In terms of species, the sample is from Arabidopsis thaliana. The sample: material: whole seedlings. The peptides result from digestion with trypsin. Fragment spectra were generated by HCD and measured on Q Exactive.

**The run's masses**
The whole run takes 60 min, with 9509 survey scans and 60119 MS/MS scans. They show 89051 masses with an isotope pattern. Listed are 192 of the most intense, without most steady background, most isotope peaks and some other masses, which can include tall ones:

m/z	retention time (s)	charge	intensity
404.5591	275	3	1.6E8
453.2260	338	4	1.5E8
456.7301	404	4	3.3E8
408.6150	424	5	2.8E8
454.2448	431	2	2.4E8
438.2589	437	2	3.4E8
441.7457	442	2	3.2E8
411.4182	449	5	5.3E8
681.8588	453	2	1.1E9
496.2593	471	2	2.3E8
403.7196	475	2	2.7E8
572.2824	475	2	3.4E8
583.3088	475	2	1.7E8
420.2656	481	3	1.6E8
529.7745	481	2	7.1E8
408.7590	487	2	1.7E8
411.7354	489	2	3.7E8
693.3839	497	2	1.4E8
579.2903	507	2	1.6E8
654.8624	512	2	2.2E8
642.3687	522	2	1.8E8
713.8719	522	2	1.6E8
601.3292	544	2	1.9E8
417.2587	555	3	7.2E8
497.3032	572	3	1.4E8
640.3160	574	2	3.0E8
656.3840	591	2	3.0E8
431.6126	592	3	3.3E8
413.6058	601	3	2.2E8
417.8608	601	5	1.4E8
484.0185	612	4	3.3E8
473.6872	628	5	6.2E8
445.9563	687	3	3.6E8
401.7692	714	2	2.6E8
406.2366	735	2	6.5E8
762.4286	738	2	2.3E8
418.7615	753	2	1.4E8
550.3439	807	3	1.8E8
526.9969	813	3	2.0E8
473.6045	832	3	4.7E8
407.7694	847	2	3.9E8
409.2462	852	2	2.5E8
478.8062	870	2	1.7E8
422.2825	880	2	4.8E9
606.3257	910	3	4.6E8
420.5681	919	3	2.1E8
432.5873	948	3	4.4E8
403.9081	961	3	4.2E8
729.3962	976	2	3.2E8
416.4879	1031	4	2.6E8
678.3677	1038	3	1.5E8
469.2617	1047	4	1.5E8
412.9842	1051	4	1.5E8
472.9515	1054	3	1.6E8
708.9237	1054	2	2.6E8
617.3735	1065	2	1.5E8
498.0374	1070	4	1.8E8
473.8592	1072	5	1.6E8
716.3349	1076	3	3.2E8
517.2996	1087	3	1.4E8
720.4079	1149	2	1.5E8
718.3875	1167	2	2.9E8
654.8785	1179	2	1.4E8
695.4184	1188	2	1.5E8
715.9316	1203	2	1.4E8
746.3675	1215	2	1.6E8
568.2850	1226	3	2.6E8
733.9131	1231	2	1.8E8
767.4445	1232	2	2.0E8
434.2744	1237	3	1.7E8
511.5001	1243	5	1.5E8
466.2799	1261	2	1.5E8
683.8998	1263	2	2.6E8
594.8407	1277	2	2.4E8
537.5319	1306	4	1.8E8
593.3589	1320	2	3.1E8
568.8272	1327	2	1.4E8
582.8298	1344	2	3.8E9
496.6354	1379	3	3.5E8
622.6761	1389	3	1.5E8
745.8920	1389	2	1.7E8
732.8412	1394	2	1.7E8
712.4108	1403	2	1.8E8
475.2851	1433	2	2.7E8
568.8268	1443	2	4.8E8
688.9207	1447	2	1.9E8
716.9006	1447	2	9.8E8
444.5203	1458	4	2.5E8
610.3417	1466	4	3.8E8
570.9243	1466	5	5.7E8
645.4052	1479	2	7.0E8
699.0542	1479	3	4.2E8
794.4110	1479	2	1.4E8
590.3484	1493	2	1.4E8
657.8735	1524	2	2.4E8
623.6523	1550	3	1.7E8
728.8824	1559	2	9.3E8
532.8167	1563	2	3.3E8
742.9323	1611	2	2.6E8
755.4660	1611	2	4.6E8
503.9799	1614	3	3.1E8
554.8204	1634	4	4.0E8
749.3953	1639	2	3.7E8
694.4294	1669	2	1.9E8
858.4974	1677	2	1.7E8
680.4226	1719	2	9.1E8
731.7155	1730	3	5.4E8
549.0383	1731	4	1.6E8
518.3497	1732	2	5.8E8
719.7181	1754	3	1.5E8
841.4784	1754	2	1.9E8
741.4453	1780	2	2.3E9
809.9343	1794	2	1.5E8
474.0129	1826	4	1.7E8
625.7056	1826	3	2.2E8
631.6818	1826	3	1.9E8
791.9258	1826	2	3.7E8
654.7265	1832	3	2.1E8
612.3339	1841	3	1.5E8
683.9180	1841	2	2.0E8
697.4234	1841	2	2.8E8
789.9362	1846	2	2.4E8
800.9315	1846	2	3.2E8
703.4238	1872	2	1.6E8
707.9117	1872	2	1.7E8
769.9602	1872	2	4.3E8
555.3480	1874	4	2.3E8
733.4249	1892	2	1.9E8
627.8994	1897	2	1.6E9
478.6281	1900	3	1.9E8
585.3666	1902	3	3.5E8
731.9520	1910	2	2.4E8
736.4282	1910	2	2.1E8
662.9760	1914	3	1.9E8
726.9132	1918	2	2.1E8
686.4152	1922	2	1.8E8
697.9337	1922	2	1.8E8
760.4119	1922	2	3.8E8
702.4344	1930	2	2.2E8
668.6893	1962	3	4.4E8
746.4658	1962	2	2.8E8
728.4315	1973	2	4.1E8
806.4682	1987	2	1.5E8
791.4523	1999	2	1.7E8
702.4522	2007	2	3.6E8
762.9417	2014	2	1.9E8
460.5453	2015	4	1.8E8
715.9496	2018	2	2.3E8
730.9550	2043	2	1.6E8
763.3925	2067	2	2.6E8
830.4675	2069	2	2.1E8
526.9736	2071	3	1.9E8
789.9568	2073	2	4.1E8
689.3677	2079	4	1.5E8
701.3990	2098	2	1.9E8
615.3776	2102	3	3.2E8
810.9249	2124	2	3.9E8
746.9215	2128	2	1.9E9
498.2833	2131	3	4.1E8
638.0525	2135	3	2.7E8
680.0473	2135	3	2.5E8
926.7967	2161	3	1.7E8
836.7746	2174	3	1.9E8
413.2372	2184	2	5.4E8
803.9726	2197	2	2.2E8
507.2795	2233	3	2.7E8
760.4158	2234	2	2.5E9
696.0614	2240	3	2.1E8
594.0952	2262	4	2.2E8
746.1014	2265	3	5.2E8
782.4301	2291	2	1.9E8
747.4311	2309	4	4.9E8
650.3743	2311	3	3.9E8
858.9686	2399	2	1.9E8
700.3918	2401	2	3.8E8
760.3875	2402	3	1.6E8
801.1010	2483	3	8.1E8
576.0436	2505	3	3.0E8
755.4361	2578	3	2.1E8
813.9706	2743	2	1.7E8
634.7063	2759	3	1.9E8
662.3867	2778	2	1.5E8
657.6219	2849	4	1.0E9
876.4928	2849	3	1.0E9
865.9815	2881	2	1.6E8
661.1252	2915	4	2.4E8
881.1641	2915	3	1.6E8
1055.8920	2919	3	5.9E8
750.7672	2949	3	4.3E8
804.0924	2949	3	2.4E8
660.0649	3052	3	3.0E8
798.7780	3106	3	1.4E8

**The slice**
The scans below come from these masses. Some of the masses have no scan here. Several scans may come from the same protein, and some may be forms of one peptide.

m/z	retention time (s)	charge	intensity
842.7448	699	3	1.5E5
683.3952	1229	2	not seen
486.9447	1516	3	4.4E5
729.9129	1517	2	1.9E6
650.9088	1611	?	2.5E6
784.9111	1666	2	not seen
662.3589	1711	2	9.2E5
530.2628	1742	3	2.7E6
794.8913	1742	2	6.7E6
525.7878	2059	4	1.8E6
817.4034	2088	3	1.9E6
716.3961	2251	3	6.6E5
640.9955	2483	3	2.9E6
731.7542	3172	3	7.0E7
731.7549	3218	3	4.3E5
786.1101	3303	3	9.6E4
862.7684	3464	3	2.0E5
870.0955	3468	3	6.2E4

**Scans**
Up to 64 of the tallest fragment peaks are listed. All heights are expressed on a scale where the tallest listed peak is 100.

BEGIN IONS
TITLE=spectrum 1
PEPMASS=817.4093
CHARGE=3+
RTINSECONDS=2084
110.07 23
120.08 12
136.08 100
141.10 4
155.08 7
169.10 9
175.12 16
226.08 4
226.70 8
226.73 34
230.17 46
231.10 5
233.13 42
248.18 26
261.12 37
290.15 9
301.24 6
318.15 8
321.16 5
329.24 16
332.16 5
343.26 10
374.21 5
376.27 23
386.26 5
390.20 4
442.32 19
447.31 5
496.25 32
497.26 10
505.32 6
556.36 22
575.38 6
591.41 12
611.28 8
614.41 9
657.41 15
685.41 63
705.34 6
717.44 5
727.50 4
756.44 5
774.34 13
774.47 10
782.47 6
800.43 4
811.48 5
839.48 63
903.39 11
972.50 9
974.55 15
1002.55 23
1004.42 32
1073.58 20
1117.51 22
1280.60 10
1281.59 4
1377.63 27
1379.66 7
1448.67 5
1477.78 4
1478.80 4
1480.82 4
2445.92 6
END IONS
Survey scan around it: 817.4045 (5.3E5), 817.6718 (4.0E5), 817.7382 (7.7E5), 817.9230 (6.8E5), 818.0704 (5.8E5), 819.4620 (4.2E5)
Assignments: 175.12 -> y1 | 496.25 -> y4 | 611.28 -> y5 | 774.34 -> y6 | 903.39 -> y7 | 1004.42 -> y8 | 1117.51 -> y9 | 1280.60 -> y10 | 1377.63 -> y11 | 1448.67 -> y12 | 329.24 -> b1 | 442.32 -> b2 | 556.36 -> b3 | 685.41 -> b4 | 782.47 -> b5 | 839.48 -> b6 | 1002.55 -> b7 | 1073.58 -> b8 | 321.16 -> y2-17 | 301.24 -> a1 | 657.41 -> a4 | 811.48 -> a6 | 974.55 -> a7 | 141.10 -> internal AP-28 | 155.08 -> internal PG | 169.10 -> internal AP | 231.10 -> internal TE | 233.13 -> internal PY-28 | 261.12 -> internal PY | 318.15 -> internal PGY | 332.16 -> internal YAP | 374.21 -> internal PYI | 136.08 -> imm Y | 230.17 -> whole tag | 497.26 -> y4 isotope | 1281.59 -> y10 isotope
Best hit: [TMT6plex]-VLNEPGYAPYITEYDASYR (prob. 0.90)

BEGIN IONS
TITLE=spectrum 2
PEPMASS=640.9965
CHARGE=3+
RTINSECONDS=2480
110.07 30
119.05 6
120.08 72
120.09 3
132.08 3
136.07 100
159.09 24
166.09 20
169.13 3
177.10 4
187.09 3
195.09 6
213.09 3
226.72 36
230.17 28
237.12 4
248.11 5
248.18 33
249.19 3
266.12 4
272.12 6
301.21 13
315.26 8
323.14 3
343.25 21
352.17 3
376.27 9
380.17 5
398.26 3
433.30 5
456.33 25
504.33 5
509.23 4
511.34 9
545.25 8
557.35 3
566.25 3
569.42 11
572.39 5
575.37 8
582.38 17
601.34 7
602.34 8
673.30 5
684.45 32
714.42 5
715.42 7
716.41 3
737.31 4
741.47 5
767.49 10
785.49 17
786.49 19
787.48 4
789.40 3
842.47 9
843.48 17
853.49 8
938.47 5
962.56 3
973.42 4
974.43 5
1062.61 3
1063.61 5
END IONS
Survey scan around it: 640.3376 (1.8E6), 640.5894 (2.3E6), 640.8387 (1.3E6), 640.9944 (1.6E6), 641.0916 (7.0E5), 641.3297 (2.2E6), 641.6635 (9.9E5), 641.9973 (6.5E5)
Assignments: 166.09 -> y1 | 237.12 -> y2 | 545.25 -> y6 | 673.30 -> y8 | 973.42 -> y11 | 343.25 -> b1 | 456.33 -> b2 | 569.42 -> b3 | 684.45 -> b4 | 785.49 -> b5 | 767.49 -> b5-18 | 315.26 -> a1 | 195.09 -> internal HG | 266.12 -> internal GAH | 323.14 -> internal GAHG | 110.07 -> imm H | 120.08 -> imm F | 136.07 -> imm Y | 159.09 -> imm W | 230.17 -> whole tag | 974.43 -> y11 isotope
Best hit: [TMT6plex]-IIIDTYGGWGAHGGGAF (prob. 0.99)

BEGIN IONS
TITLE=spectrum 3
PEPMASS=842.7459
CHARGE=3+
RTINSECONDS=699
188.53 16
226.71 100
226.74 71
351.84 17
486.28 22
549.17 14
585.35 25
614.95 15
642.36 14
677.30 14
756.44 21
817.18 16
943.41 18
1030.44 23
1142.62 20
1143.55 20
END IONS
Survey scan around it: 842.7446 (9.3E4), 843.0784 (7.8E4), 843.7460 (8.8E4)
Assignments: 677.30 -> y6 | 943.41 -> y8 | 1030.44 -> y9 | 1143.55 -> y10 | 486.28 -> b3 | 585.35 -> b4 | 642.36 -> b5 | 756.44 -> b6
Best hit: [TMT6plex]-ANAVGNQGSNIQLSHEMGEQGR (prob. 0.90)

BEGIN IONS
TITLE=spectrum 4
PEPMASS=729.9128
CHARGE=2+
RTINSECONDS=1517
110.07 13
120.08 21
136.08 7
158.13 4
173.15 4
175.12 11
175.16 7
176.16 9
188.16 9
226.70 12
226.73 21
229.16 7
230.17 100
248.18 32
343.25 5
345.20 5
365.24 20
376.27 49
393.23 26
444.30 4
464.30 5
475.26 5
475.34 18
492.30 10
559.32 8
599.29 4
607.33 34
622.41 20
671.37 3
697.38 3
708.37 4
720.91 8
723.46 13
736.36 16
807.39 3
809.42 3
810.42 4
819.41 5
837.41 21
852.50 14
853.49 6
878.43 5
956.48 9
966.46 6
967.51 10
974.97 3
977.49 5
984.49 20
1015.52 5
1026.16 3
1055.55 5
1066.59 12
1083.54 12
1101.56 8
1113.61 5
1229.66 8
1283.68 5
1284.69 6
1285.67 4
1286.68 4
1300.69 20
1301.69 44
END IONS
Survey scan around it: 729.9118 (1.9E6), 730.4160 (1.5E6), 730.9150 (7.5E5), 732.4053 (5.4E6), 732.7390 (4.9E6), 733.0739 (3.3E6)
Assignments: 376.27 -> y1 | 475.34 -> y2 | 622.41 -> y3 | 723.46 -> y4 | 852.50 -> y5 | 967.51 -> y6 | 1066.59 -> y7 | 393.23 -> b1 | 492.30 -> b2 | 607.33 -> b3 | 736.36 -> b4 | 837.41 -> b5 | 984.49 -> b6 | 1083.54 -> b7 | 475.26 -> y6-18^2 | 819.41 -> b5-18 | 966.46 -> b6-18 | 365.24 -> a1 | 464.30 -> a2 | 708.37 -> a4 | 809.42 -> a5 | 956.48 -> a6 | 1055.55 -> a7 | 720.91 -> parent-18^2 | 120.08 -> imm F | 136.08 -> imm Y | 230.17 -> whole tag
Best hit: [TMT6plex]-YVDETFVK[TMT6plex] (prob. 0.99)

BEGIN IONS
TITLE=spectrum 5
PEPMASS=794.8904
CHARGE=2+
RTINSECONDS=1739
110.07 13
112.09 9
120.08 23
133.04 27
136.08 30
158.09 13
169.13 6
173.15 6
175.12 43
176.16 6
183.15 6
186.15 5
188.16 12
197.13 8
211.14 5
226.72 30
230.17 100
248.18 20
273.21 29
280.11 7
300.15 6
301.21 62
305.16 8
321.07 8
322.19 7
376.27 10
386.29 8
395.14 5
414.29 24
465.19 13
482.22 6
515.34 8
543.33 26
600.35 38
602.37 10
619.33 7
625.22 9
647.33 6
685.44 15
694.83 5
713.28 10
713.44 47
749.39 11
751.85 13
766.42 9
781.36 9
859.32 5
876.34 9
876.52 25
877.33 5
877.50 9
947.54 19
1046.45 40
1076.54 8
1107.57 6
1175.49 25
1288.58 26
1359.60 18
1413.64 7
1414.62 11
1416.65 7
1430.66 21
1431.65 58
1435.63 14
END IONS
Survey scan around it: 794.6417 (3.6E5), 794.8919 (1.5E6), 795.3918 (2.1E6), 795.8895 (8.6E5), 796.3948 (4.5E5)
Assignments: 175.12 -> y1 | 322.19 -> y2 | 482.22 -> y3 | 713.28 -> y5 | 1046.45 -> y8 | 1175.49 -> y9 | 1288.58 -> y10 | 301.21 -> b1 | 414.29 -> b2 | 543.33 -> b3 | 600.35 -> b4 | 713.44 -> b5 | 947.54 -> b7 | 1107.57 -> b8 | 158.09 -> y1-17 | 305.16 -> y2-17 | 465.19 -> y3-17 | 625.22 -> y4-17 | 859.32 -> y6-17 | 273.21 -> a1 | 386.29 -> a2 | 515.34 -> a3 | 685.44 -> a5 | 300.15 -> internal LEG | 321.07 -> internal C[Carbamidomethyl]C[Carbamidomethyl] | 395.14 -> internal YAC[Carbamidomethyl] | 112.09 -> imm R-17 | 120.08 -> imm F | 133.04 -> imm C(cam) | 136.08 -> imm Y | 230.17 -> whole tag
Best hit: [TMT6plex]-ALEGIYAC[Carbamidomethyl]C[Carbamidomethyl]FR (prob. 0.99)

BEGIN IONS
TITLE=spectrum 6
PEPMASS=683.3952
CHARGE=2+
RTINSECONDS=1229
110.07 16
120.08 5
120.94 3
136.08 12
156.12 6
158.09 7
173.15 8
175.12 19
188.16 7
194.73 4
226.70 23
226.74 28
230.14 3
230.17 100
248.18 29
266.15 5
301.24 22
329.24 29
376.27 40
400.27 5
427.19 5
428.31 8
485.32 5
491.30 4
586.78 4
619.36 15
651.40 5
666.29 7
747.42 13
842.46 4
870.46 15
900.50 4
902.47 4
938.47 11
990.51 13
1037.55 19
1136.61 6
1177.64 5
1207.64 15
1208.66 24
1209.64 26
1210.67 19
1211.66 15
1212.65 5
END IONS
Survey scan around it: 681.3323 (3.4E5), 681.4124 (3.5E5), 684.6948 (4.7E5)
Assignments: 376.27 -> y1 | 491.30 -> y2 | 619.36 -> y3 | 938.47 -> y6 | 1037.55 -> y7 | 329.24 -> b1 | 428.31 -> b2 | 485.32 -> b3 | 747.42 -> b5 | 990.51 -> b7 | 301.24 -> a1 | 120.08 -> imm F | 230.17 -> whole tag
Best hit: [TMT6plex]-VVGFDQDK[TMT6plex] (prob. 0.90)

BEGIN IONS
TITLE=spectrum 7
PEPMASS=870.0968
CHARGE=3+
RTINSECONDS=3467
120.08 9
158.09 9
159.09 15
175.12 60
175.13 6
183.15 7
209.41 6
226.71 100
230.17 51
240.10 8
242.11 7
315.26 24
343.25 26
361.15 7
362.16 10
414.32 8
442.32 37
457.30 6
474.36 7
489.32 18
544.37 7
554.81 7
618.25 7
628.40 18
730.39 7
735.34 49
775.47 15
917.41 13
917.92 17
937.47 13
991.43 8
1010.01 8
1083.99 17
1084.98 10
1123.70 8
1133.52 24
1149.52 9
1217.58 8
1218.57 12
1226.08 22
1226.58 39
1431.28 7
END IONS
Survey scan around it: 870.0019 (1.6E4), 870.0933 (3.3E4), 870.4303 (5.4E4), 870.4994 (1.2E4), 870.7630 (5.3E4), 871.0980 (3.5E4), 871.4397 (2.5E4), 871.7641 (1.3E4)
Assignments: 175.12 -> y1 | 735.34 -> y7 | 1149.52 -> y10 | 917.41 -> y17^2 | 1083.99 -> y19^2 | 1133.52 -> y20^2 | 343.25 -> b1 | 442.32 -> b2 | 628.40 -> b3 | 775.47 -> b4 | 158.09 -> y1-17 | 315.26 -> a1 | 414.32 -> a2 | 120.08 -> imm F | 159.09 -> imm W | 230.17 -> whole tag | 917.92 -> y17^2 isotope
Best hit: [TMT6plex]-LVWFPGANPPEWLDGSMIGDR, carrying a sodium ion in place of a proton (+21.982 Da) at an undetermined site (prob. 0.40) / other (prob. 0.60)

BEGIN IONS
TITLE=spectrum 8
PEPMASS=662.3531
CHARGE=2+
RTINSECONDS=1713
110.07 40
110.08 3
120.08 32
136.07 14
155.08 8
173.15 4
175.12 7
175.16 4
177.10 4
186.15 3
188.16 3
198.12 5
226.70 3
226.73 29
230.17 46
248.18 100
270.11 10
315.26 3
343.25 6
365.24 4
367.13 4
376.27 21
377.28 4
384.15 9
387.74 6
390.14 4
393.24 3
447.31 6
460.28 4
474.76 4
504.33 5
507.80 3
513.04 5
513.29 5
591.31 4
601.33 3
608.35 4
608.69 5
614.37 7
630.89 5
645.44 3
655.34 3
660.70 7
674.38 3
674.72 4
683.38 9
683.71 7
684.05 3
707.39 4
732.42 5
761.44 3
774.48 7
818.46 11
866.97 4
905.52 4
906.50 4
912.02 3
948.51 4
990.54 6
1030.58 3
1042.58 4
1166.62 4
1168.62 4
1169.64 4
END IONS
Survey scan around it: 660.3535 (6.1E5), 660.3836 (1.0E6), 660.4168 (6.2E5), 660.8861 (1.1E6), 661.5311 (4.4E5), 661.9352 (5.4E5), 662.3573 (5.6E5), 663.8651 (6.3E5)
Assignments: nothing assigned
Best hit: no confident match

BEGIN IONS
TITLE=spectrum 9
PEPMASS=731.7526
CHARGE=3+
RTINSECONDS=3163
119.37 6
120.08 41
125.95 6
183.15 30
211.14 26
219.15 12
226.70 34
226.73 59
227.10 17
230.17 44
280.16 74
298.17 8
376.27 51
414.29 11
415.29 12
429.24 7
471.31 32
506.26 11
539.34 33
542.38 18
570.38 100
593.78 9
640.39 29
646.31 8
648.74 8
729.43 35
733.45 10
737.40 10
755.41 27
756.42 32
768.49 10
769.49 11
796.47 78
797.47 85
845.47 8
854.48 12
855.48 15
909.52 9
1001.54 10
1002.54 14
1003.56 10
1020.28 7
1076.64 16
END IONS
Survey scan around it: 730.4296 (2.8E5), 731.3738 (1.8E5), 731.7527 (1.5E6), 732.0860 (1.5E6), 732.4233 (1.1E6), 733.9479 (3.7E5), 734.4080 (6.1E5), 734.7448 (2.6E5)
Assignments: 376.27 -> y1 | 539.34 -> y2 | 640.39 -> y3 | 755.41 -> y4 | 854.48 -> y5 | 414.29 -> b2 | 471.31 -> b3 | 570.38 -> b4 | 796.47 -> b6 | 737.40 -> y4-18 | 542.38 -> a4 | 768.49 -> a6 | 183.15 -> internal PL-28 | 211.14 -> internal PL | 227.10 -> internal PE | 280.16 -> internal PLS-18 | 298.17 -> internal PLS | 120.08 -> imm F | 230.17 -> whole tag
Best hit: [TMT6plex]-AIGVPEPLSVFVDTYK[TMT6plex] (prob. 0.99)

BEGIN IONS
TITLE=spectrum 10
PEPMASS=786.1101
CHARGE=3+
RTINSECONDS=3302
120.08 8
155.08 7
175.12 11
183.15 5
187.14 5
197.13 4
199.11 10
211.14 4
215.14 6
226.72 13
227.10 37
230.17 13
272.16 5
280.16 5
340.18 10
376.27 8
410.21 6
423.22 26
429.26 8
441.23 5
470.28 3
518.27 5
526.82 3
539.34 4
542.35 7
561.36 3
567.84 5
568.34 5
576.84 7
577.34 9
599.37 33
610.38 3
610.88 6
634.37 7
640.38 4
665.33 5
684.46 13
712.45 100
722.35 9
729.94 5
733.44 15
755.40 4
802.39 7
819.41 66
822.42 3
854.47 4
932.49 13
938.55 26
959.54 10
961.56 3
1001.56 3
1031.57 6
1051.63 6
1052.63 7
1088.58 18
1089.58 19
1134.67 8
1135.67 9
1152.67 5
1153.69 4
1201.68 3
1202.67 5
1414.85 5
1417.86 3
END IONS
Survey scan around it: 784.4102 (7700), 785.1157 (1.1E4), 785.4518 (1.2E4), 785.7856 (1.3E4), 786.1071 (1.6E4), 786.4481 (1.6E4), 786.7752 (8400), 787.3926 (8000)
Against scan 9, this peptide measures about 163.07 Da heavier. Recurring here: scan 9's y1, y2, y3, y4 and y5. Moved by the same mass: scan 9's b3 to 634.37 (b4 here), b4 to 733.44 (b5 here), b6 to 959.54 (b7 here).
Assignments: 376.27 -> y1 | 539.34 -> y2 | 640.38 -> y3 | 755.40 -> y4 | 854.47 -> y5 | 1001.56 -> y6 | 577.34 -> b3 | 634.37 -> b4 | 733.44 -> b5 | 959.54 -> b7 | 120.08 -> imm F | 230.17 -> whole tag
Best hit: [TMT6plex]-YAIGVPEPLSVFVDTYK[TMT6plex] (prob. 0.90)

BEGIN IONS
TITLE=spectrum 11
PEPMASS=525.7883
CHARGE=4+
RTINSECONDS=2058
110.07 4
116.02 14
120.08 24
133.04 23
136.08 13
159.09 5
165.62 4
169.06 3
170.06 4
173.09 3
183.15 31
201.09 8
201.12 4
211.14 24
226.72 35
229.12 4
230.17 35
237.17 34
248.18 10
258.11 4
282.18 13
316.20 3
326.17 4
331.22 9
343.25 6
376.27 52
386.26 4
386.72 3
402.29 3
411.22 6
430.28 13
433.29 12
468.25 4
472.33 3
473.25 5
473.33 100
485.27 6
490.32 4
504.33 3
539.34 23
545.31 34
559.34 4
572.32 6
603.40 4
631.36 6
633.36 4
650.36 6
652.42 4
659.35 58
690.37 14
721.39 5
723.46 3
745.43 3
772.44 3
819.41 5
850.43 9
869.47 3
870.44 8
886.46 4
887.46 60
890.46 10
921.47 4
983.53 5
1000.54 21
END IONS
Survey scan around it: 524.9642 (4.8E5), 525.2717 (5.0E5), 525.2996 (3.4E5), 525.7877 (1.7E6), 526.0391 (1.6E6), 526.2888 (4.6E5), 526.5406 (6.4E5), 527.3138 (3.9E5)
Assignments: 376.27 -> y1 | 473.33 -> y2 | 237.17 -> y2^2 | 633.36 -> y3 | 690.37 -> y4 | 819.41 -> y5 | 890.46 -> y6 | 721.39 -> y11^2 | 331.22 -> b1 | 430.28 -> b2 | 545.31 -> b3 | 659.35 -> b4 | 772.44 -> b5 | 887.46 -> b6 | 1000.54 -> b7 | 870.44 -> b6-17 | 402.29 -> a2 | 631.36 -> a4 | 173.09 -> internal AE-28 | 183.15 -> internal LP-28 | 201.09 -> internal AE | 201.12 -> internal LD-28 | 211.14 -> internal LP | 229.12 -> internal LD | 258.11 -> internal AEG | 282.18 -> internal PLA | 326.17 -> internal DLP | 411.22 -> internal PLAE | 468.25 -> internal PLAEG | 133.04 -> imm C(cam) | 230.17 -> whole tag
Best hit: [TMT6plex]-TVDNLDLPLAEGC[Carbamidomethyl]PK[TMT6plex] (prob. 0.99)

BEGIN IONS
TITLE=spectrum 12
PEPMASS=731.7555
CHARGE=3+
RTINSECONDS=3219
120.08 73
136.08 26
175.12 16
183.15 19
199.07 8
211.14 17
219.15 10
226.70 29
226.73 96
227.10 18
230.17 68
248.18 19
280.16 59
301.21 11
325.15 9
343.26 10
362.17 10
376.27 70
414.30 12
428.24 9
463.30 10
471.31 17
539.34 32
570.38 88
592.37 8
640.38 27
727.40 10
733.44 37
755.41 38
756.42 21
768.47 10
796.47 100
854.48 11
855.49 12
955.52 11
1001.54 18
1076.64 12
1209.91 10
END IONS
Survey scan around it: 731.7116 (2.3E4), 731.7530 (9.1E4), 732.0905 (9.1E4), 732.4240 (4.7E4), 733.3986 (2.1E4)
Same precursor as scan 9. The peaks in common include that scan's b3, b4, b6, y1, y2, y3, y4 and y5.
Assignments: 376.27 -> y1 | 539.34 -> y2 | 640.38 -> y3 | 755.41 -> y4 | 854.48 -> y5 | 1001.54 -> y6 | 301.21 -> b1 | 414.30 -> b2 | 471.31 -> b3 | 570.38 -> b4 | 796.47 -> b6 | 768.47 -> a6 | 183.15 -> internal PL-28 | 211.14 -> internal PL | 227.10 -> internal PE | 362.17 -> internal FVD | 120.08 -> imm F | 136.08 -> imm Y | 230.17 -> whole tag | 756.42 -> y4 isotope | 855.49 -> y5 isotope
Best hit: [TMT6plex]-AIGVPEPLSVFVDTYK[TMT6plex] (prob. 0.99)

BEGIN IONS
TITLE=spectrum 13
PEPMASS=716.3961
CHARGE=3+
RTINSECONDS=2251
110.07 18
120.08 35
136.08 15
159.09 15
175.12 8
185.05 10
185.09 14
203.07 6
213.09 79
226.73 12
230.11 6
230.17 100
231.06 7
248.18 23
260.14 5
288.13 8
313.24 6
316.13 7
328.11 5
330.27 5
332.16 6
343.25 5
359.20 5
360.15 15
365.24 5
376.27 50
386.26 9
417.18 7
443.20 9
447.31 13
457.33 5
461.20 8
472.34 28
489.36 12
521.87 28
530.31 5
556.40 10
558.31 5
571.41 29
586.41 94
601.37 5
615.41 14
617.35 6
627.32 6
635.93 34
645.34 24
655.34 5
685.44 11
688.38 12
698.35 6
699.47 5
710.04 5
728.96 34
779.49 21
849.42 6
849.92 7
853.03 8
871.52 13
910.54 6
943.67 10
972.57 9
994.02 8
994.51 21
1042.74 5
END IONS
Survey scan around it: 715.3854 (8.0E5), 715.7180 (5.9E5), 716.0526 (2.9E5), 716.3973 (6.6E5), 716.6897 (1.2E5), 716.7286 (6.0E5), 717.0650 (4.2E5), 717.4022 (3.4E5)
Assignments: 376.27 -> y1 | 489.36 -> y2 | 586.41 -> y3 | 943.67 -> y4 | 472.34 -> y4^2 | 1042.74 -> y5 | 521.87 -> y5^2 | 571.41 -> y6^2 | 635.93 -> y7^2 | 728.96 -> y8^2 | 779.49 -> y9^2 | 853.03 -> y10^2 | 910.54 -> y11^2 | 231.06 -> b2 | 328.11 -> b3 | 203.07 -> a2 | 185.09 -> internal DP-28 | 213.09 -> internal DP | 260.14 -> internal TW-28 | 288.13 -> internal TW | 316.13 -> internal WE | 360.15 -> internal PDF | 417.18 -> internal TWE | 457.33 -> internal VK[TMT6plex] | 461.20 -> internal PDFT | 556.40 -> internal VVK[TMT6plex] | 685.44 -> internal EVVK[TMT6plex] | 120.08 -> imm F | 159.09 -> imm W | 230.17 -> whole tag
Best hit: DDPDFTWEVVK[TMT6plex]PLK[TMT6plex] (prob. 0.99)

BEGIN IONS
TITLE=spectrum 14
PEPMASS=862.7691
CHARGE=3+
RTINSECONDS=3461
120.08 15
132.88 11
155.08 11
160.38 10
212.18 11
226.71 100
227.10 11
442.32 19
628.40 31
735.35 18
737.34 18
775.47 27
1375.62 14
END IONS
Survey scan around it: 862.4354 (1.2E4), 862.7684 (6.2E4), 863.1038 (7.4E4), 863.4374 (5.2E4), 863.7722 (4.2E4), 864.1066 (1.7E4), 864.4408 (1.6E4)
Assignments: 735.35 -> y7 | 1375.62 -> y12 | 442.32 -> b2 | 628.40 -> b3 | 775.47 -> b4 | 155.08 -> internal PG | 227.10 -> internal PE | 120.08 -> imm F
Best hit: [TMT6plex]-LVWFPGANPPEWLDGSMIGDR (prob. 0.90)

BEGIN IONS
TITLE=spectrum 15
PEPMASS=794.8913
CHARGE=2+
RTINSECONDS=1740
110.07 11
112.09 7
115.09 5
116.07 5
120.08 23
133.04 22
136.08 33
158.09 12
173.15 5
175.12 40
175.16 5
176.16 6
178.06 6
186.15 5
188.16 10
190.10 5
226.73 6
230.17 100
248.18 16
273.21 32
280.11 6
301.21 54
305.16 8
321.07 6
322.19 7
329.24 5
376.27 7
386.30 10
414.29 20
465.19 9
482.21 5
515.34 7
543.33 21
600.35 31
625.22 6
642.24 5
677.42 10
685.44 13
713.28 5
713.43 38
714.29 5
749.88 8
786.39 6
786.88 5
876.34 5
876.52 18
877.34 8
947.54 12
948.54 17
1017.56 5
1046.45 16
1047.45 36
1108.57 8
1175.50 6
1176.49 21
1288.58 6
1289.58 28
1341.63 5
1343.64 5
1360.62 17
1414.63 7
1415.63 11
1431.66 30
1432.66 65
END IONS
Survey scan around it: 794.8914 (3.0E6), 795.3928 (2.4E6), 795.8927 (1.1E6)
Same precursor as scan 5 and at about the same time. Shared peaks include that scan's b7, y1, y2, y3, y5, y8, y9 and y10.
Assignments: 175.12 -> y1 | 322.19 -> y2 | 482.21 -> y3 | 642.24 -> y4 | 713.28 -> y5 | 876.34 -> y6 | 1046.45 -> y8 | 1175.50 -> y9 | 1288.58 -> y10 | 301.21 -> b1 | 414.29 -> b2 | 543.33 -> b3 | 600.35 -> b4 | 713.43 -> b5 | 947.54 -> b7 | 158.09 -> y1-17 | 305.16 -> y2-17 | 465.19 -> y3-17 | 625.22 -> y4-17 | 273.21 -> a1 | 386.30 -> a2 | 515.34 -> a3 | 685.44 -> a5 | 321.07 -> internal C[Carbamidomethyl]C[Carbamidomethyl] | 112.09 -> imm R-17 | 120.08 -> imm F | 133.04 -> imm C(cam) | 136.08 -> imm Y | 230.17 -> whole tag
Best hit: [TMT6plex]-ALEGIYAC[Carbamidomethyl]C[Carbamidomethyl]FR (prob. 0.99)

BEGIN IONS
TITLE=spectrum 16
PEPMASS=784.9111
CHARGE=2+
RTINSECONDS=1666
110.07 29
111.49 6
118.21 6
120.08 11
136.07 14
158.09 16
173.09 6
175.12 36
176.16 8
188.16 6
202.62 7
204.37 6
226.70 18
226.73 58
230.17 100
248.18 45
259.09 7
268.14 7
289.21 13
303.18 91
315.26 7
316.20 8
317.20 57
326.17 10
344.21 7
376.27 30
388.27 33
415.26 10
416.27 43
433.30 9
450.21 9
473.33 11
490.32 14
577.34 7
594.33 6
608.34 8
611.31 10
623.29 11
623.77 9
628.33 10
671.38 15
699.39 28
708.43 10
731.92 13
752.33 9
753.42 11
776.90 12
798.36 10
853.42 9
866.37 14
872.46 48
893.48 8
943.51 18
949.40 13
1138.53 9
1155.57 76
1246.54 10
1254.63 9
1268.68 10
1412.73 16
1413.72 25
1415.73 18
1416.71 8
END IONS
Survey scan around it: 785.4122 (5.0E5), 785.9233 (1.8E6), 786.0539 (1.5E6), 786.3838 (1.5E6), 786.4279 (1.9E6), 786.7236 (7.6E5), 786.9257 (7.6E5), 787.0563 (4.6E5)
Assignments: nothing assigned
Best hit: no peptide assigned

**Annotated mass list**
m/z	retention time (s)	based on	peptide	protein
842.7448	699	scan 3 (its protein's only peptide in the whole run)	[TMT6plex]-ANAVGNQGSNIQLSHEMGEQGR	hypothetical protein (A0A7G2F951) (rests on one peptide)
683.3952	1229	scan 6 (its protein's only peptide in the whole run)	[TMT6plex]-VVGFDQDK[TMT6plex]	DEGP1 (rests on one peptide)
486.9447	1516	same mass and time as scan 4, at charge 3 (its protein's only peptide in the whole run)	[TMT6plex]-YVDETFVK[TMT6plex]	GSTL1 (rests on one peptide)
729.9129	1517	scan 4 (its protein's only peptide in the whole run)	[TMT6plex]-YVDETFVK[TMT6plex]	GSTL1 (rests on one peptide)
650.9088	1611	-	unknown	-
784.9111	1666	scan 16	unknown	-
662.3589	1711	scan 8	unknown	-
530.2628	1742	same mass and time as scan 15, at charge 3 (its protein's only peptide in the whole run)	[TMT6plex]-ALEGIYAC[Carbamidomethyl]C[Carbamidomethyl]FR	PSA3 (rests on one peptide)
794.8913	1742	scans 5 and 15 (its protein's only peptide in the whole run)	[TMT6plex]-ALEGIYAC[Carbamidomethyl]C[Carbamidomethyl]FR	PSA3 (rests on one peptide)
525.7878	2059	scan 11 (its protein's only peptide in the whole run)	[TMT6plex]-TVDNLDLPLAEGC[Carbamidomethyl]PK[TMT6plex]	PDF1A (rests on one peptide)
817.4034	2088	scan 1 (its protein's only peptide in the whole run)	[TMT6plex]-VLNEPGYAPYITEYDASYR	At1g78820 (rests on one peptide)
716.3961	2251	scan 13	DDPDFTWEVVK[TMT6plex]PLK[TMT6plex]	METK3 (or a close relative)
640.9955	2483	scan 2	[TMT6plex]-IIIDTYGGWGAHGGGAF	METK3 (or a close relative)
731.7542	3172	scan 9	[TMT6plex]-AIGVPEPLSVFVDTYK[TMT6plex]	METK3
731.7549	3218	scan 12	[TMT6plex]-AIGVPEPLSVFVDTYK[TMT6plex]	METK3
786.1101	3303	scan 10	[TMT6plex]-YAIGVPEPLSVFVDTYK[TMT6plex]	METK3
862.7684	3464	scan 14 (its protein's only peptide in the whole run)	[TMT6plex]-LVWFPGANPPEWLDGSMIGDR	Chlorophyll a-b binding protein, chloroplastic (A0A7G2EG64) (rests on one peptide)
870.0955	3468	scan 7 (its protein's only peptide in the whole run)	[TMT6plex]-LVWFPGANPPEWLDGSMIGDR + a sodium ion in place of a proton (+21.982 Da) (site open) (only a guess)	Chlorophyll a-b binding protein, chloroplastic (A0A7G2EG64), if the peptide is right (rests on one peptide)

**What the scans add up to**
- Scans 2, 9, 10, 12 and 13: 4 peptides of S-adenosylmethionine synthase 3 (METK3, Q9SJL8). These scans cover residues 254-270, 308-324 and 374-387 of its 390 residues. 2 of the peptides could also come from a close relative.